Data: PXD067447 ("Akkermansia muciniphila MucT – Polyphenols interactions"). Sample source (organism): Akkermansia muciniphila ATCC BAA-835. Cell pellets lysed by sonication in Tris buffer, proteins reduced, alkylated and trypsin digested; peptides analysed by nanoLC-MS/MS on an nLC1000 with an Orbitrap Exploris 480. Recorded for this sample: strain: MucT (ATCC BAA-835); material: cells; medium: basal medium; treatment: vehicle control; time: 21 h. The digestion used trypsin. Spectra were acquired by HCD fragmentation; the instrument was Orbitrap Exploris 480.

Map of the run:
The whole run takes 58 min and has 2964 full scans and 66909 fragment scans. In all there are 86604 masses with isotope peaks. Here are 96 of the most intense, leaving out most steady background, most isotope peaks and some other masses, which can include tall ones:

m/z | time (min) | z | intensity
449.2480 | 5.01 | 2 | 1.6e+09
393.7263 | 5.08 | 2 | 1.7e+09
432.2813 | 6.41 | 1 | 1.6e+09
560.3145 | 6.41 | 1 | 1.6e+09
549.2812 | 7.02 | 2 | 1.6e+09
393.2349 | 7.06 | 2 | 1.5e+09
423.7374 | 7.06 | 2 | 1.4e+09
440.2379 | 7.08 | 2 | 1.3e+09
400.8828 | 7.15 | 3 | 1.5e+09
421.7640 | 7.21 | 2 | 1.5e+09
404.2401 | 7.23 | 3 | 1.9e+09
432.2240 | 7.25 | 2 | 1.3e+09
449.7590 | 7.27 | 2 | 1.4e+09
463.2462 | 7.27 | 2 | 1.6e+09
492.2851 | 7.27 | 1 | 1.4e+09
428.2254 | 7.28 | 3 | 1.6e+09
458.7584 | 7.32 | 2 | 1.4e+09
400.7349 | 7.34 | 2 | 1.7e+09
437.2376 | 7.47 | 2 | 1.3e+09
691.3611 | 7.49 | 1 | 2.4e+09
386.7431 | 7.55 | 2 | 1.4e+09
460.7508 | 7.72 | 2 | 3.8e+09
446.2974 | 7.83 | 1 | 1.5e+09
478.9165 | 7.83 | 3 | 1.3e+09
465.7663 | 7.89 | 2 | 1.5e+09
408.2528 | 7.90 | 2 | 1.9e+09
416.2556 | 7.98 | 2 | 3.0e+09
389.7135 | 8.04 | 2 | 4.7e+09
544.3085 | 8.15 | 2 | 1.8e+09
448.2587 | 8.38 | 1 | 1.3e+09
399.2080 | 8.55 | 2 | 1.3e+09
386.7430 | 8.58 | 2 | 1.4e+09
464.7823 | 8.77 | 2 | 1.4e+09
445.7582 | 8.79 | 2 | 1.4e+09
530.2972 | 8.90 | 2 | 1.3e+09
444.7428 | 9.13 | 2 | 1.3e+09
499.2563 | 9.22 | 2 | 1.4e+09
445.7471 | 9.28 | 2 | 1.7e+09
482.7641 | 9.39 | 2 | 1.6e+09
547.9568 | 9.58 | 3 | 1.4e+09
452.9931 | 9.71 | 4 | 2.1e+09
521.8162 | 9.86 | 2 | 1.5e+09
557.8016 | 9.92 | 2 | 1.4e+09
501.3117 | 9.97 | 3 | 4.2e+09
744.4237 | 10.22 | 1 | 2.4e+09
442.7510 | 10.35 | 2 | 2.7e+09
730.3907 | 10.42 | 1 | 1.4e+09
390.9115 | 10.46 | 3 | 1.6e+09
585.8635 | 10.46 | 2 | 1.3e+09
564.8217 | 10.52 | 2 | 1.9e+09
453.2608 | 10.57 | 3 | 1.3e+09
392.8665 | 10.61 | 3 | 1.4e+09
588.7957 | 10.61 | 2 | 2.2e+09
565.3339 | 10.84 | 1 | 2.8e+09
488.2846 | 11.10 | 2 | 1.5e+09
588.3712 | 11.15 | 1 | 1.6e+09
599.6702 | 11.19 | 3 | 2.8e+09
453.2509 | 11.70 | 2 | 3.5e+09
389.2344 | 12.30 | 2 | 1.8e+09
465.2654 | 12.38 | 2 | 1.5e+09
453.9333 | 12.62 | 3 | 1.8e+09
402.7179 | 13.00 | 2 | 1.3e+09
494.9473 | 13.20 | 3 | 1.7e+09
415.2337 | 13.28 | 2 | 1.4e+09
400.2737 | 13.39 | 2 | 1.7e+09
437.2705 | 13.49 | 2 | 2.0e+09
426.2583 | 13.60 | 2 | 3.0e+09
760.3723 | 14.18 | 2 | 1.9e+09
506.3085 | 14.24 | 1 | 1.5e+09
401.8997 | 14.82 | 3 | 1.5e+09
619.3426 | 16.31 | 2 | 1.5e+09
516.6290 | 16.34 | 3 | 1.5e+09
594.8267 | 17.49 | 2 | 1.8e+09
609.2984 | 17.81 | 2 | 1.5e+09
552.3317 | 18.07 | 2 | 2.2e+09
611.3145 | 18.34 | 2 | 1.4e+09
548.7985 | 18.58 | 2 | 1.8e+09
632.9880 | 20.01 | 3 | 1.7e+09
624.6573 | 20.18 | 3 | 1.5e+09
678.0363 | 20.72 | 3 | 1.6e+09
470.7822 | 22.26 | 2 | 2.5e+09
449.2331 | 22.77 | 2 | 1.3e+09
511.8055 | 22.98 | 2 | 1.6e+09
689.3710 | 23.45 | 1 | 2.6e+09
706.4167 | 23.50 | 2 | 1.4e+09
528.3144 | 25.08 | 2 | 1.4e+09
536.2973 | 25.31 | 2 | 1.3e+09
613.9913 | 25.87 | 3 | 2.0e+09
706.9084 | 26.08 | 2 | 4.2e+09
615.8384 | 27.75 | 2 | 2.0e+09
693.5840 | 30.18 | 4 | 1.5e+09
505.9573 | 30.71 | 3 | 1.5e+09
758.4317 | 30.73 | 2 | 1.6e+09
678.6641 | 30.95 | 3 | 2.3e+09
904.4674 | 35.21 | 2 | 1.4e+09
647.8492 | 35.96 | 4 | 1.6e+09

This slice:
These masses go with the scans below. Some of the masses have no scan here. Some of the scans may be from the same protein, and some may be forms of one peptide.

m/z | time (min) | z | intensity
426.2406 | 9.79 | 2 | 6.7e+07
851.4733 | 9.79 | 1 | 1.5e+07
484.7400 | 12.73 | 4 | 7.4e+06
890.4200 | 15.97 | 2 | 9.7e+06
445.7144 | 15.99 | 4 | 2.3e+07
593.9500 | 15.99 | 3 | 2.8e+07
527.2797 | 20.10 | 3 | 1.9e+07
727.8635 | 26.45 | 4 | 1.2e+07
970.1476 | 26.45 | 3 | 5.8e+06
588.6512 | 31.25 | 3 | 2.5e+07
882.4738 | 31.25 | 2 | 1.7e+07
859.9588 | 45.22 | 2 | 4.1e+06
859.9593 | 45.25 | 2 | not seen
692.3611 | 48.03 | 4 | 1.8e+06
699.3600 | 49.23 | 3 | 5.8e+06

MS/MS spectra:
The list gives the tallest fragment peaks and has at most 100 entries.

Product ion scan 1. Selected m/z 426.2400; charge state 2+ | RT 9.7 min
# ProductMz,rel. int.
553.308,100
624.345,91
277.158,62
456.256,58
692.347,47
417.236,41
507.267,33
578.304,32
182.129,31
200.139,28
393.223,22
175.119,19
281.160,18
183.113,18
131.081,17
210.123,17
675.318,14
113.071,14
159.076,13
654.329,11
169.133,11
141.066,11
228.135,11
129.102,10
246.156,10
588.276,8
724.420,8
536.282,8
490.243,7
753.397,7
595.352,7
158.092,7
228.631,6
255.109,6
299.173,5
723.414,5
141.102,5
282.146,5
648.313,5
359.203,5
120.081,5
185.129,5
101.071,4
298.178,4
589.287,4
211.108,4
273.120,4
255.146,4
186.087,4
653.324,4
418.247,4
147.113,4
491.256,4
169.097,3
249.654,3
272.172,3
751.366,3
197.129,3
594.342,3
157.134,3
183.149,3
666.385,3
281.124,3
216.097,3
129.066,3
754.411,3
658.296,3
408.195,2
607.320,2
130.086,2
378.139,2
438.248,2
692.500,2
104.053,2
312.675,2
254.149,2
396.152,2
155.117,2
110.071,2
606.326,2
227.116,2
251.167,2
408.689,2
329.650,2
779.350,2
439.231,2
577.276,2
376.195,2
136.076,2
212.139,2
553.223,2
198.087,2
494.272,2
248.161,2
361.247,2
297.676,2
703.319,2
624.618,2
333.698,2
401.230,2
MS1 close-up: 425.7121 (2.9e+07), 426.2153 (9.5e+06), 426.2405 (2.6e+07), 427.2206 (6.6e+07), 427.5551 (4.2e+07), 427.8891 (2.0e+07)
Proposed sequence: QVAPPSPR
ID confidence: very high
Could also be: none found
Source protein: Formate acetyltransferase (Amuc_1543, B2ULH7)
Annotation:
101.071  a1
141.102  internal AP-28
158.092  y1-17
169.097  internal AP
175.119  y1
200.139  a2
210.123  b2-18
211.108  b2-17
228.135  b2
228.631  y4(2+)
255.146  y2-17
272.172  y2
277.158  y5(2+)
281.160  b3-18
282.146  b3-17
299.173  b3
312.675  y6(2+)
359.203  y3
417.236  prec-18(2+)
438.248  y4-18
439.231  y4-17
456.256  y4
536.282  y5-17
553.308  y5
607.320  y6-17
624.345  y6
723.414  y7
Likely co-fragmented peptide: GTNANFAR, 2+, precursor 425.71. Ions: b2 159.076, y2 246.156, b3 273.120, y3 393.223, y4 507.267, y5 578.304, y6 692.347

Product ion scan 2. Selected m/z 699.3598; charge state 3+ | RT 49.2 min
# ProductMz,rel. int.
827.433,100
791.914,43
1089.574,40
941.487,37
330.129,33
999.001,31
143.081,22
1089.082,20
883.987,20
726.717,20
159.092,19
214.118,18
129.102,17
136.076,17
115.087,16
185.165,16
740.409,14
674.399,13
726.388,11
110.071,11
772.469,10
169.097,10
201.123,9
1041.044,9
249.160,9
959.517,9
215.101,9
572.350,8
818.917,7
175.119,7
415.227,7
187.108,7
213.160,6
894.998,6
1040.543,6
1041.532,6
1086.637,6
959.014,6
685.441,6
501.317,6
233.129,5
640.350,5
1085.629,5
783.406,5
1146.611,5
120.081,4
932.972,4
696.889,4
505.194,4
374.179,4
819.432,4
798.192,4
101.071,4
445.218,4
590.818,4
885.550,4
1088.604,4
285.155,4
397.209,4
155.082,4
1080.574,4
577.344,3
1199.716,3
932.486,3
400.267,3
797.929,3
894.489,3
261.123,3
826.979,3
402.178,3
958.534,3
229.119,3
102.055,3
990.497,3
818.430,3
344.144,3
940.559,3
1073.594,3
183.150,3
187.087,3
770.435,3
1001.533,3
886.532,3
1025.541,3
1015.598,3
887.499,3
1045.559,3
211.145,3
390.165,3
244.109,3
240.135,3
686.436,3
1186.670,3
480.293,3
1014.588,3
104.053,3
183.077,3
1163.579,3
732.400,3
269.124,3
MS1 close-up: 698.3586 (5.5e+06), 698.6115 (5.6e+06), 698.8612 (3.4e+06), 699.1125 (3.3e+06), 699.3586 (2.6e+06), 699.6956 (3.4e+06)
Proposed sequence: VDDIACSLVSNFMEKLRR
ID confidence: very high
Could also be: none found
Source protein: Formate acetyltransferase (Amuc_1543, B2ULH7)
Annotation:
102.055  imm(E)
104.053  imm(M)
120.081  imm(F)
175.119  y1
185.165  internal LV-28
187.108  a2
201.123  internal SL
213.160  internal LV
215.101  b2
229.119  internal DI
330.129  b3
344.144  internal DDI
590.818  y9(2+)
640.350  y10(2+)
696.889  y11(2+)
740.409  y12(2+)
783.406  y13-17(2+)
791.914  y13(2+)
818.430  y14-18(2+)
818.917  y14-17(2+)
827.433  y14(2+)
932.486  y16-18(2+)
932.972  y16-17(2+)
941.487  y16(2+)
999.001  y17(2+)
Likely co-fragmented peptide: AAAASGWPYEDLCEKIAELSLATPRK, 4+, precursor 698.36. Ions: b2 143.081, b3 214.118, b4 285.155, y3 400.267, y4 501.317, y5 572.350, y7 772.469, y8 885.550, y9 1014.588, y10 1085.629

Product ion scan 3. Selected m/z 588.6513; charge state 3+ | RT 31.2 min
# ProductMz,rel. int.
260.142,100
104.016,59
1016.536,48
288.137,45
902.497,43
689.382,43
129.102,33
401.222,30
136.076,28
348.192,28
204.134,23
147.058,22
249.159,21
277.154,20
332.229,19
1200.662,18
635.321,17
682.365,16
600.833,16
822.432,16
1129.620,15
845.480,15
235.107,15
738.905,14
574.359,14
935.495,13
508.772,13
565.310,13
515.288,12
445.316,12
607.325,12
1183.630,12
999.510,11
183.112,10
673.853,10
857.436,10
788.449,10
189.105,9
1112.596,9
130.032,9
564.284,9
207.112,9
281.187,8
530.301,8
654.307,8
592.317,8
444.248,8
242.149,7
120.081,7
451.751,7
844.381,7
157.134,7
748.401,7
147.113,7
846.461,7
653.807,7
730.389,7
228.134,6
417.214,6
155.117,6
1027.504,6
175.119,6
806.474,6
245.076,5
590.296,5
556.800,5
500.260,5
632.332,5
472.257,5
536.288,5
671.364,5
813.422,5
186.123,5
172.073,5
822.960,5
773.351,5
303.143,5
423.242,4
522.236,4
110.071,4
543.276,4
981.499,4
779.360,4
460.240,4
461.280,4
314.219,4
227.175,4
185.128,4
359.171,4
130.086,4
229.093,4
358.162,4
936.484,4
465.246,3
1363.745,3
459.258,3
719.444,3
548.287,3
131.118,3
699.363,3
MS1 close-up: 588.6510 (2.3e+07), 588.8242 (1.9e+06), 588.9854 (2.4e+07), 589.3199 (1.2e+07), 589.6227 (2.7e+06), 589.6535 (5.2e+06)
Proposed sequence: C(pam)LLYALNGGVDELKGK
ID confidence: moderate
Could also be: none found
Source protein: Formate acetyltransferase (Amuc_1543, B2ULH7), if the peptide is right
Annotation:
129.102  y1-18
130.086  y1-17
136.076  imm(Y)
147.058  a1
147.113  y1
157.134  internal AL-28
172.073  internal NG
185.128  internal AL
186.123  y2-18
204.134  y2
207.112  internal YA-28
227.175  internal LL
228.134  internal LN
229.093  internal NGG
235.107  internal YA
245.076  internal DE
249.159  internal LY-28
260.142  a2
277.154  internal LY
288.137  b2
314.219  y3-18
332.229  y3
348.192  internal LYA
358.162  internal DEL
401.222  b3
423.242  y8(2+)
445.316  y4
451.751  y9(2+)
461.280  internal LLYA
500.260  y10-17(2+)
508.772  y10(2+)
536.288  a4
556.800  y11-17(2+)
564.284  b4
565.310  y11(2+)
574.359  y5
592.317  y12-17(2+)
600.833  y12(2+)
607.325  a5
635.321  b5
671.364  y6-18
673.853  y13-17(2+)
682.365  y13(2+)
689.382  y6
730.389  b6-18
738.905  y14(2+)
748.401  b6
788.449  y7
845.480  y8
902.497  y9
999.510  y10-17
1016.536  y10
1112.596  y11-17
1129.620  y11
1183.630  y12-17
1200.662  y12

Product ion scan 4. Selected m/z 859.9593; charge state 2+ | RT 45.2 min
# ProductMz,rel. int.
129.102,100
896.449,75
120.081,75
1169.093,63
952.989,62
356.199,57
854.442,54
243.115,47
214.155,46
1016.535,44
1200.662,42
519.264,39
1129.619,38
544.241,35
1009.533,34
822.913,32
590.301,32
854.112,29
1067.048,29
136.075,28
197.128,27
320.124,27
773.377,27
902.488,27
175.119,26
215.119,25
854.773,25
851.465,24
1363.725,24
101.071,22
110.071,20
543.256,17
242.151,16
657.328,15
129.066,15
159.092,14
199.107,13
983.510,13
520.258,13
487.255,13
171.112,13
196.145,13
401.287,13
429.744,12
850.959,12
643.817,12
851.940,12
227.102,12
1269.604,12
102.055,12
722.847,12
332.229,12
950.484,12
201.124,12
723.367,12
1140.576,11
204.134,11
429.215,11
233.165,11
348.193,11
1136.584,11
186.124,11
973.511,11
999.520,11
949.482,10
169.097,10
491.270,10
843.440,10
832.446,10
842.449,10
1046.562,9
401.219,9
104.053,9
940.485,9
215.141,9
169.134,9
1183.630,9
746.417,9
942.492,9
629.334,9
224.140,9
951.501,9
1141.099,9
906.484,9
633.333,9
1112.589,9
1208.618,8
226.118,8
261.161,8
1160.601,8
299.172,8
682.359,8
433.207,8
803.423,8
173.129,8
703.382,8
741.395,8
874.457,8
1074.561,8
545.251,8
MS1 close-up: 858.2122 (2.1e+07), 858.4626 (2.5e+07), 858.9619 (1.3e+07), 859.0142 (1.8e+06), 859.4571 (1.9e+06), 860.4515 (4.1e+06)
Proposed sequence: (+26)-CLLYALNGGVDELKGK
ID confidence: high
Could also be: none found
Source protein: Formate acetyltransferase (Amuc_1543, B2ULH7)
Annotation:
102.055  imm(E)
129.102  y1-18
136.075  imm(Y)
186.124  y2-18
204.134  y2
215.119  a2
243.115  b2
299.172  internal ALN
332.229  y3
348.193  internal LYA
356.199  b3
491.270  a4
519.264  b4
590.301  b5
682.359  y13(2+)
703.382  b6
850.959  prec-18(2+)
851.465  prec-18(2+) 13C
874.457  b8
902.488  y9
999.520  y10-17
1016.535  y10
1112.589  y11-17
1129.619  y11
1183.630  y12-17
1200.662  y12
1363.725  y13

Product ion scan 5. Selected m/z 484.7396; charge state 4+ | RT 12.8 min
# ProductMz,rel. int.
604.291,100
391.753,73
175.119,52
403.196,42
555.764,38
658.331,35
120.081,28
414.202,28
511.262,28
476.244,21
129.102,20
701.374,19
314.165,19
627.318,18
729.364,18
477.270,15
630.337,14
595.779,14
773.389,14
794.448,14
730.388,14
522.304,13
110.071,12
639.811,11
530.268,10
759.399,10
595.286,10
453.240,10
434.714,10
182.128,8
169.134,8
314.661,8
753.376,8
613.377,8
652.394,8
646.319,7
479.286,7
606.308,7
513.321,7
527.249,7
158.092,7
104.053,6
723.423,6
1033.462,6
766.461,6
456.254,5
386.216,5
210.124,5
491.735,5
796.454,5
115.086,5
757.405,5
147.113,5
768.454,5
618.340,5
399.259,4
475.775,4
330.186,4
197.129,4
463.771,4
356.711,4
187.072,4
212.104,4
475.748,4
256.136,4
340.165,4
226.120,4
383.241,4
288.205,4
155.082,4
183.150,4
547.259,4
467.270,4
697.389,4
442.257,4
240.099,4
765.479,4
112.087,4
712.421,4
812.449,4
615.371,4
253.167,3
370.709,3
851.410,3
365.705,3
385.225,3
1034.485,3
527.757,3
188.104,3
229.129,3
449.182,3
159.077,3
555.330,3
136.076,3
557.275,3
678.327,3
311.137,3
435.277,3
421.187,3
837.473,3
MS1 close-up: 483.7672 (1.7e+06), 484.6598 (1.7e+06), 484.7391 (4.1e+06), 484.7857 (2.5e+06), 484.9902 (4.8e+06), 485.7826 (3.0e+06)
Proposed sequence: RAGEPFAPGANPMHGRDR
ID confidence: very high
Could also be: none found
Source protein: Formate acetyltransferase (Amuc_1543, B2ULH7)
Annotation:
104.053  imm(M)
110.071  imm(H)
112.087  imm(R-17)
120.081  imm(F)
155.082  internal PG
158.092  y1-17
159.077  internal GE-28
175.119  y1
187.072  internal GE
212.104  internal NP
226.120  internal APG
256.136  b5(2+)
403.196  y11(3+)
434.714  y7(2+)
491.735  y8(2+)
511.262  b5
527.249  y9(2+)
555.764  y10(2+)
595.286  y11-18(2+)
595.779  y11-17(2+)
604.291  y11(2+)
630.337  a6
639.811  y12(2+)
658.331  b6
701.374  a7
729.364  b7

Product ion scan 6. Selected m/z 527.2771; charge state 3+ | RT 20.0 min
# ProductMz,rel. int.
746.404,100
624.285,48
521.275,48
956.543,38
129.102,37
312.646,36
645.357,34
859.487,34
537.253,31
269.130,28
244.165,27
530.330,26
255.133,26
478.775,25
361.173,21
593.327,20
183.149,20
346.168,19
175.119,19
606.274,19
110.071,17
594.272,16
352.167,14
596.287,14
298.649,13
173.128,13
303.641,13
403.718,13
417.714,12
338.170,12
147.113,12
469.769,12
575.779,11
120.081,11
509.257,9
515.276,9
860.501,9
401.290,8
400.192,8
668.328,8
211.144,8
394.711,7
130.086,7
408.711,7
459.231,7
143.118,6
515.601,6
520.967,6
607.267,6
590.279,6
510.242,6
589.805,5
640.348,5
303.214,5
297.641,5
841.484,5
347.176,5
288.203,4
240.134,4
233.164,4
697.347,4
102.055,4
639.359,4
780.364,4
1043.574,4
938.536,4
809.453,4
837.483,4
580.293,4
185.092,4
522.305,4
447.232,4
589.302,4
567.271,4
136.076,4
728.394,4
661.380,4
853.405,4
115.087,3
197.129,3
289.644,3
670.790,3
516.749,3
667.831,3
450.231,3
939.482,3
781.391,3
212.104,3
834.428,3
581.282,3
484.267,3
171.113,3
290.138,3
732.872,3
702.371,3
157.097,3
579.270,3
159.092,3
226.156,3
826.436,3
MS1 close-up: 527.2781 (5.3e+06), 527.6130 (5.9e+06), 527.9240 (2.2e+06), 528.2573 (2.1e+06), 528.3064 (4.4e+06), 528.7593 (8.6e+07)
Proposed sequence: NREHSPLTDELIR
ID confidence: very high
Could also be: none found
Source protein: Formate acetyltransferase (Amuc_1543, B2ULH7)
Annotation:
102.055  imm(E)
110.071  imm(H)
157.097  internal SP-28
175.119  y1
183.149  internal PL-28
185.092  internal SP
211.144  internal PL
269.130  b4(2+)
288.203  y2
303.641  b5-18(2+)
312.646  b5(2+)
352.167  b6-18(2+)
361.173  b6(2+)
400.192  b3
401.290  y3
408.711  b7-18(2+)
417.714  b7(2+)
459.231  b8-18(2+)
469.769  y8-18(2+)
478.775  y8(2+)
509.257  a4
510.242  internal REHS
516.749  b9-18(2+)
521.275  prec-18(3+)
530.330  y4
537.253  b4
590.279  b10(2+)
596.287  a5
606.274  b5-18
624.285  b5
645.357  y5
728.394  y6-18
746.404  y6
834.428  b7
841.484  y7-18
859.487  y7
938.536  y8-18
956.543  y8
1043.574  y9

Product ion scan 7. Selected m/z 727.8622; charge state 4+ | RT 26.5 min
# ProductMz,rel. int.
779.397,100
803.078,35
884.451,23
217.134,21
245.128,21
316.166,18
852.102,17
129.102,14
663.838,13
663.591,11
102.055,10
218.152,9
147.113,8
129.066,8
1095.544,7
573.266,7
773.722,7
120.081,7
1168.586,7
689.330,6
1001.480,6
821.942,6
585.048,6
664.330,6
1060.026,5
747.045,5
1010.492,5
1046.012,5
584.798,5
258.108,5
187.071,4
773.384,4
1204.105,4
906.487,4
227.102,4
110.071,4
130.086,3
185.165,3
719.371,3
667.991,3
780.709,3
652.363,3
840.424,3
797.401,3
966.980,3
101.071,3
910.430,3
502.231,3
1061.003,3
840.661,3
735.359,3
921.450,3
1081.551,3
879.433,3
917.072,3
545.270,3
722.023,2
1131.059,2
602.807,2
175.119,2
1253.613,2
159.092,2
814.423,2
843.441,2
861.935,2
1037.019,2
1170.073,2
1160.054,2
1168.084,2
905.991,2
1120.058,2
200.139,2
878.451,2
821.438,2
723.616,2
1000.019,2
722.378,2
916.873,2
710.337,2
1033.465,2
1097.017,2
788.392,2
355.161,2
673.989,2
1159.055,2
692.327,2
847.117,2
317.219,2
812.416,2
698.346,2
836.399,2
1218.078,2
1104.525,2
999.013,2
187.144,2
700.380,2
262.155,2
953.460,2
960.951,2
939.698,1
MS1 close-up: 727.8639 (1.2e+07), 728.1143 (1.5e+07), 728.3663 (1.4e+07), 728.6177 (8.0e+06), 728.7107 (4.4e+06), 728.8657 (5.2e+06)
Proposed sequence: AGEPFAPGANPMHGRDRNGAVASMLSVAK
ID confidence: high
Could also be: none found
Source protein: Formate acetyltransferase (Amuc_1543, B2ULH7)
Annotation:
101.071  a2
102.055  imm(E)
110.071  imm(H)
120.081  imm(F)
129.066  b2
129.102  y1-18
130.086  y1-17
147.113  y1
187.071  internal GE
200.139  y2-18
217.134  internal PF-28
218.152  y2
227.102  internal EP
245.128  internal PF
258.108  b3
316.166  internal PFA
317.219  y3
355.161  b4
502.231  b5
545.270  a6
573.266  b6
652.363  y13(2+)
663.591  y26(4+)
663.838  y26(4+) 13C
723.616  prec-17(4+)
747.045  y22(3+)
779.397  y23(3+)
803.078  y24(3+)
852.102  y25(3+)
884.451  y26(3+)
921.450  b28(3+)
999.013  y19(2+)
1120.058  y22(2+)
1168.586  y23(2+)
1204.105  y24(2+)

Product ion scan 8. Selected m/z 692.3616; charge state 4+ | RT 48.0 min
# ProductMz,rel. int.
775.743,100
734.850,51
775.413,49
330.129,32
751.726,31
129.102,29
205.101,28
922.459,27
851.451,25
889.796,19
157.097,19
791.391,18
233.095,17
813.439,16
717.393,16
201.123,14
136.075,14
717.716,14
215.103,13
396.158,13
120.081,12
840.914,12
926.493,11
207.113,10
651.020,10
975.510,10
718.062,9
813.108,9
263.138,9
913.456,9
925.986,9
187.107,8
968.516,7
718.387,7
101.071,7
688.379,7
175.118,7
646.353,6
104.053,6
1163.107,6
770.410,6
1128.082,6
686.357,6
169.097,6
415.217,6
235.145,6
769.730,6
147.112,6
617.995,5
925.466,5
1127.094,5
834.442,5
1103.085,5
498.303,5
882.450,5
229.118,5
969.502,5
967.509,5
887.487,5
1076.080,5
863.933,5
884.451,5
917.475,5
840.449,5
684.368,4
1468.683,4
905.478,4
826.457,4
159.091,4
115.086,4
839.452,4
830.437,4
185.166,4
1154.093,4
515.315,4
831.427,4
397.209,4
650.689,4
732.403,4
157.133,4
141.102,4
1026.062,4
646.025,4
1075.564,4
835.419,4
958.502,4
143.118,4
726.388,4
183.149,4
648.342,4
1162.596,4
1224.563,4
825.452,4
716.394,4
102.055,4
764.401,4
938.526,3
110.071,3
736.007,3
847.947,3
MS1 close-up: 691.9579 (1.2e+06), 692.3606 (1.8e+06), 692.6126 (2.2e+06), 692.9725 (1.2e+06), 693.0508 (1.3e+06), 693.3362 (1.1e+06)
Compared with scan 2, the neutral mass is about 670.36 Da heavier. Shared peaks include that scan's b2, b3 and y1. Shifted by that mass, divided by the ion's charge: scan 2's y9(2+) to 925.986 (y14(2+) here), y10(2+) to 975.510 (y15(2+) here), y13(2+) to 1127.094 (y18(2+) here), y14(2+) to 1162.596 (y19(2+) here).
Proposed sequence: VDDIACSLVSNFMEKLRRLHTYR
ID confidence: very high
Could also be: none found
Source protein: Formate acetyltransferase (Amuc_1543, B2ULH7)
Annotation:
102.055  imm(E)
104.053  imm(M)
110.071  imm(H)
120.081  imm(F)
136.075  imm(Y)
175.118  y1
187.107  a2
215.103  b2
330.129  b3
650.689  y15(3+)
688.379  y16(3+)
717.393  y17(3+)
751.726  y18(3+)
775.413  y19(3+)
775.743  y19(3+) 13C
813.108  y20(3+)
813.439  y20(3+) 13C
825.452  y12(2+)
851.451  y21(3+)
889.796  y22(3+)
917.475  y14-17(2+)
925.986  y14(2+)
926.493  y14(2+) 13C
975.510  y15(2+)
1127.094  y18(2+)
1154.093  y19-17(2+)
1162.596  y19(2+)
1163.107  y19(2+) 13C

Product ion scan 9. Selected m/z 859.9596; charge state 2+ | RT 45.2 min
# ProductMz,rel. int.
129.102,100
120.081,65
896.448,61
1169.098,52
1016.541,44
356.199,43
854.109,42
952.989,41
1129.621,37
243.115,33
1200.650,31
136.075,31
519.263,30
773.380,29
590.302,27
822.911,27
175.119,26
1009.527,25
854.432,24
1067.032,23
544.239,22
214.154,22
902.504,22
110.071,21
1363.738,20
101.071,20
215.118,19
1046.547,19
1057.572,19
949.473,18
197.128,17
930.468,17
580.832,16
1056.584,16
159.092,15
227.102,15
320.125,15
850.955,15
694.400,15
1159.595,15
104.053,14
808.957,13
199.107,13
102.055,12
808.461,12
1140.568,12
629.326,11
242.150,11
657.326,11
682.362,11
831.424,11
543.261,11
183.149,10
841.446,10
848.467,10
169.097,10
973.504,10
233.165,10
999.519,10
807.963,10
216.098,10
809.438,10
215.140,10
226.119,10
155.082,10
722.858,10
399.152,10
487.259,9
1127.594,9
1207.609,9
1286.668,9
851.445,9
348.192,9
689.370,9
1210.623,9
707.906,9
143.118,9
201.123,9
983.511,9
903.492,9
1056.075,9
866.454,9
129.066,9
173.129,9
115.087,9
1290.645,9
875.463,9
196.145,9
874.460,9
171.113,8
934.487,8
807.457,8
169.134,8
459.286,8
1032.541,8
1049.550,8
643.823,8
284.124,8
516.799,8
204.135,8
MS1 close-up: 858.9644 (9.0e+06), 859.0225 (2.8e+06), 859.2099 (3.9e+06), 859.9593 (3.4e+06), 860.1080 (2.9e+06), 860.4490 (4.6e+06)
The same precursor as scan 4 and at about the same time. Recurring here: that scan's b8, y2, y9, y10, y11, y12, y13 and y13(2+).
Proposed sequence: (+26)-CLLYALNGGVDELKGK
ID confidence: moderate
Could also be: none found
Source protein: Formate acetyltransferase (Amuc_1543, B2ULH7), if the peptide is right
Annotation:
102.055  imm(E)
129.102  y1-18
136.075  imm(Y)
204.135  y2
215.118  a2
243.115  b2
348.192  internal LYA
356.199  b3
519.263  b4
590.302  b5
682.362  y13(2+)
689.370  y6
850.955  prec-18(2+)
851.445  prec-17(2+)
874.460  b8
875.463  b8 13C
902.504  y9
999.519  y10-17
1016.541  y10
1129.621  y11
1200.650  y12
1363.738  y13

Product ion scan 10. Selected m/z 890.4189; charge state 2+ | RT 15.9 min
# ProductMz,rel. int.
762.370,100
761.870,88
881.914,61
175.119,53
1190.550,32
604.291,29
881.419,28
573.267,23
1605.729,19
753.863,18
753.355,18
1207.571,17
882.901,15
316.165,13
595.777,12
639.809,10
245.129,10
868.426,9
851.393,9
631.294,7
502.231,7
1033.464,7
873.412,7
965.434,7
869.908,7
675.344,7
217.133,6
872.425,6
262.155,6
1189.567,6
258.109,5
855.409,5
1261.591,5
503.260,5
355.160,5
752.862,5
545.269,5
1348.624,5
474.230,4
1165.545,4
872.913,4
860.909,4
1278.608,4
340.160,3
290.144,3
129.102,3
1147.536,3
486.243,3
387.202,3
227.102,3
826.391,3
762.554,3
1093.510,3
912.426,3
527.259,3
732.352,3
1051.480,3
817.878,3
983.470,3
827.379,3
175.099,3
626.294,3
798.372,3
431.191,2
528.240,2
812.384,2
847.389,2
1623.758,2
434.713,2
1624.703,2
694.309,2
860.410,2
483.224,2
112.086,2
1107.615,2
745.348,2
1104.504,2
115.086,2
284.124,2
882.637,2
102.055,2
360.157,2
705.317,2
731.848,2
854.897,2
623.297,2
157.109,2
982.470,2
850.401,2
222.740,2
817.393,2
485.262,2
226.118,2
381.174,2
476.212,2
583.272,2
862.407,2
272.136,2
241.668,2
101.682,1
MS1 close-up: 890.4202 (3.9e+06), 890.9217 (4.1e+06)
Against scan 5, this peptide measures about 156.11 Da lighter. The peaks in common include scan 5's y1, y9(2+), y11(2+) and y12(2+). Shifted by that mass: that scan's b5 to 355.160 (b4 here), b6 to 502.231 (b5 here), b7 to 573.267 (b6 here).
Proposed sequence: AGEPFAPGANPMHGRDR
ID confidence: very high
Could also be: none found
Source protein: Formate acetyltransferase (Amuc_1543, B2ULH7)
Annotation:
102.055  imm(E)
112.086  imm(R-17)
157.109  y1-18
175.119  y1
217.133  internal PF-28
226.118  internal APG
227.102  internal EP
245.129  internal PF
258.109  b3
272.136  y2-18
284.124  internal GEP
290.144  y2
316.165  internal PFA
340.160  internal PGAN
355.160  b4
431.191  internal GEPF
483.224  y8-17(2+)
485.262  y4-18
486.243  y4-17
502.231  b5
503.260  y4
527.259  y9(2+)
545.269  a6
573.267  b6
595.777  y11-17(2+)
604.291  y11(2+)
623.297  y5-17
631.294  y12-17(2+)
639.809  y12(2+)
694.309  internal PMHGRD
752.862  y14-18(2+)
753.355  y6-18
761.870  y14(2+)
762.370  y14(2+) 13C
798.372  b9
817.393  y15-18(2+)
817.878  y15-17(2+)
826.391  y15(2+)
850.401  y7-18
851.393  y7-17
854.897  y16(2+)
868.426  y7
881.419  prec-18(2+)
881.914  prec-17(2+)
912.426  b10
965.434  y8-17
982.470  y8
1093.510  y10-17
1189.567  y11-18
1190.550  y11-17
1207.571  y11
1261.591  y12-17
1278.608  y12
1605.729  b16

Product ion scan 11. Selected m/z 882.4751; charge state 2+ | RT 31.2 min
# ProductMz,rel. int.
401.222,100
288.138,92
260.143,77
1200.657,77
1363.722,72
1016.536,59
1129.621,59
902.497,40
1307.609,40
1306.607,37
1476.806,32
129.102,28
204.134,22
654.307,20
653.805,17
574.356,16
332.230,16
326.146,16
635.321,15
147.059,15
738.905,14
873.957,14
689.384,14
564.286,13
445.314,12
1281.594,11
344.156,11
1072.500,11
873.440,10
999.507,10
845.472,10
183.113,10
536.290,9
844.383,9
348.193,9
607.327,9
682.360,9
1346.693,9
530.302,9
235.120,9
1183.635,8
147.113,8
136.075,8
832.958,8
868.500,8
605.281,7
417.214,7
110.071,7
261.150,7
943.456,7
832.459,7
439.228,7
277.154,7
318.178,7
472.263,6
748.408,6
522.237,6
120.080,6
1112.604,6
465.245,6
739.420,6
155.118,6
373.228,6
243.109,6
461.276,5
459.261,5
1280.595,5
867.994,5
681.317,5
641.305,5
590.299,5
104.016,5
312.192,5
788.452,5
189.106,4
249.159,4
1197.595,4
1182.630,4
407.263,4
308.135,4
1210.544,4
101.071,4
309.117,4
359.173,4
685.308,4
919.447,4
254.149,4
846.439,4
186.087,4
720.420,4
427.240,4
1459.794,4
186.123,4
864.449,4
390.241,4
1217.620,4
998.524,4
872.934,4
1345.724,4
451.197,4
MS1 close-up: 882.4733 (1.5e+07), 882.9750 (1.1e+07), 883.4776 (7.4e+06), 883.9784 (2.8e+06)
Relative to scan 4, the neutral mass is about 45.03 Da heavier. The peaks in common include that scan's y2, y3, y9, y10, y11, y12, y13 and y13(2+). Shifted by that mass: that scan's b3 to 401.222, b4 to 564.286, b5 to 635.321, b6 to 748.408.
Proposed sequence: C(pam)LLYALNGGVDELKGK
ID confidence: moderate
Could also be: none found
Source protein: Formate acetyltransferase (Amuc_1543, B2ULH7), if the peptide is right
Annotation:
129.102  y1-18
136.075  imm(Y)
147.059  a1
147.113  y1
186.123  y2-18
204.134  y2
249.159  internal LY-28
260.143  a2
277.154  internal LY
288.138  b2
332.230  y3
348.193  internal LYA
373.228  a3
390.241  internal LLY
401.222  b3
445.314  y4
461.276  internal LLYA
536.290  a4
564.286  b4
574.356  y5
607.327  a5
635.321  b5
682.360  y13(2+)
689.384  y6
738.905  y14(2+)
748.408  b6
788.452  y7
845.472  y8
873.957  prec-17(2+)
902.497  y9
998.524  y10-18
999.507  y10-17
1016.536  y10
1112.604  y11-17
1129.621  y11
1183.635  y12-17
1200.657  y12
1346.693  y13-17
1363.722  y13
1476.806  y14

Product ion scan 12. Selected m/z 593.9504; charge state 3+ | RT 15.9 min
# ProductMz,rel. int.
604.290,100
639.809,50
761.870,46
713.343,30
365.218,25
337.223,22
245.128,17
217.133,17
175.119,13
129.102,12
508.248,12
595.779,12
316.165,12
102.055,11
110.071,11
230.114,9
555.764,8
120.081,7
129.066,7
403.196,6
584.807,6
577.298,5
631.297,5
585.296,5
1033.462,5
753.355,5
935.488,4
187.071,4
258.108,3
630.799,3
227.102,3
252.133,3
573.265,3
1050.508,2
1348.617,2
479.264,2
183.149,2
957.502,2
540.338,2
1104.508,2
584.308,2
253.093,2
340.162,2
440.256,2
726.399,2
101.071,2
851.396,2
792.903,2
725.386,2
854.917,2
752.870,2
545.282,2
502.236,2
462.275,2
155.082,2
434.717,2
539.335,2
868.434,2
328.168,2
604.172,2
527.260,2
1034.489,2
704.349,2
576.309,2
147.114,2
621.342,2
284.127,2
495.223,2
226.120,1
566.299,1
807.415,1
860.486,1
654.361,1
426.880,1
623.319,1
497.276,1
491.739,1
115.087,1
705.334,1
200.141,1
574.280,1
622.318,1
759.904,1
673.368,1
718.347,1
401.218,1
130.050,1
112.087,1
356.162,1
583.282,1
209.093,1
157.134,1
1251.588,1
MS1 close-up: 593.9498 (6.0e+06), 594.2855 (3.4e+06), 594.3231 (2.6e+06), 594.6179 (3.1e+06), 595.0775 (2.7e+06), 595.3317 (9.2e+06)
Same neutral mass as scan 10, in a different charge state and at about the same time. Shared peaks include scan 10's b3, b5, b6, y1, y9(2+), y11(2+), y12(2+) and y14(2+).
Proposed sequence: AGEPFAPGANPMHGRDR
ID confidence: very high
Could also be: none found
Source protein: Formate acetyltransferase (Amuc_1543, B2ULH7)
Annotation:
101.071  a2
102.055  imm(E)
110.071  imm(H)
112.087  imm(R-17)
120.081  imm(F)
129.066  b2
155.082  internal PG
175.119  y1
187.071  internal GE
209.093  internal EP-18
217.133  internal PF-28
226.120  internal APG
227.102  internal EP
230.114  a3
245.128  internal PF
252.133  y4(2+)
258.108  b3
316.165  internal PFA
340.162  internal PGAN
434.717  y7(2+)
491.739  y8(2+)
502.236  b5
508.248  y14(3+)
527.260  y9(2+)
555.764  y10(2+)
573.265  b6
595.779  y11-17(2+)
604.290  y11(2+)
622.318  y5-18
630.799  y12-18(2+)
631.297  y12-17(2+)
639.809  y12(2+)
704.349  y13-18(2+)
713.343  y13(2+)
752.870  y14-18(2+)
753.355  y6-18
761.870  y14(2+)
851.396  y7-17

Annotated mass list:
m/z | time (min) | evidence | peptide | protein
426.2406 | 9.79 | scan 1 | QVAPPSPR | Formate acetyltransferase (B2ULH7)
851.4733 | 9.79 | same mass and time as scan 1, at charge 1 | QVAPPSPR | Formate acetyltransferase (B2ULH7)
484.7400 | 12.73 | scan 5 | RAGEPFAPGANPMHGRDR | Formate acetyltransferase (B2ULH7)
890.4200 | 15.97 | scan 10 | AGEPFAPGANPMHGRDR | Formate acetyltransferase (B2ULH7)
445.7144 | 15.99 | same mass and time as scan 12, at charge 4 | AGEPFAPGANPMHGRDR | Formate acetyltransferase (B2ULH7)
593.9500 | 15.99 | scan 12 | AGEPFAPGANPMHGRDR | Formate acetyltransferase (B2ULH7)
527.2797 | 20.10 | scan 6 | NREHSPLTDELIR | Formate acetyltransferase (B2ULH7)
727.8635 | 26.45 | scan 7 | AGEPFAPGANPMHGRDRNGAVASMLSVAK | Formate acetyltransferase (B2ULH7)
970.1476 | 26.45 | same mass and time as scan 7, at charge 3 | AGEPFAPGANPMHGRDRNGAVASMLSVAK | Formate acetyltransferase (B2ULH7)
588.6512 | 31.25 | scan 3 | C(pam)LLYALNGGVDELKGK (uncertain) | Formate acetyltransferase (B2ULH7), if the peptide is right
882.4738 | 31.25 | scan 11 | C(pam)LLYALNGGVDELKGK (uncertain) | Formate acetyltransferase (B2ULH7), if the peptide is right
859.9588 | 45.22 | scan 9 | (+26)-CLLYALNGGVDELKGK (uncertain) | Formate acetyltransferase (B2ULH7), if the peptide is right
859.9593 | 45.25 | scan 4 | (+26)-CLLYALNGGVDELKGK | Formate acetyltransferase (B2ULH7)
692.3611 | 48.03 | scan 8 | VDDIACSLVSNFMEKLRRLHTYR | Formate acetyltransferase (B2ULH7)
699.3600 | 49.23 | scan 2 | VDDIACSLVSNFMEKLRR | Formate acetyltransferase (B2ULH7)

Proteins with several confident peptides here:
- Scans 1, 2, 4, 5, 6, 7, 8, 10 and 12: 8 peptides of Formate acetyltransferase (Amuc_1543, B2ULH7). These scans cover residues 209-221, 443-466, 575-597 and 626-655 of its 755 residues. Scans 3, 9 and 11 may belong here too.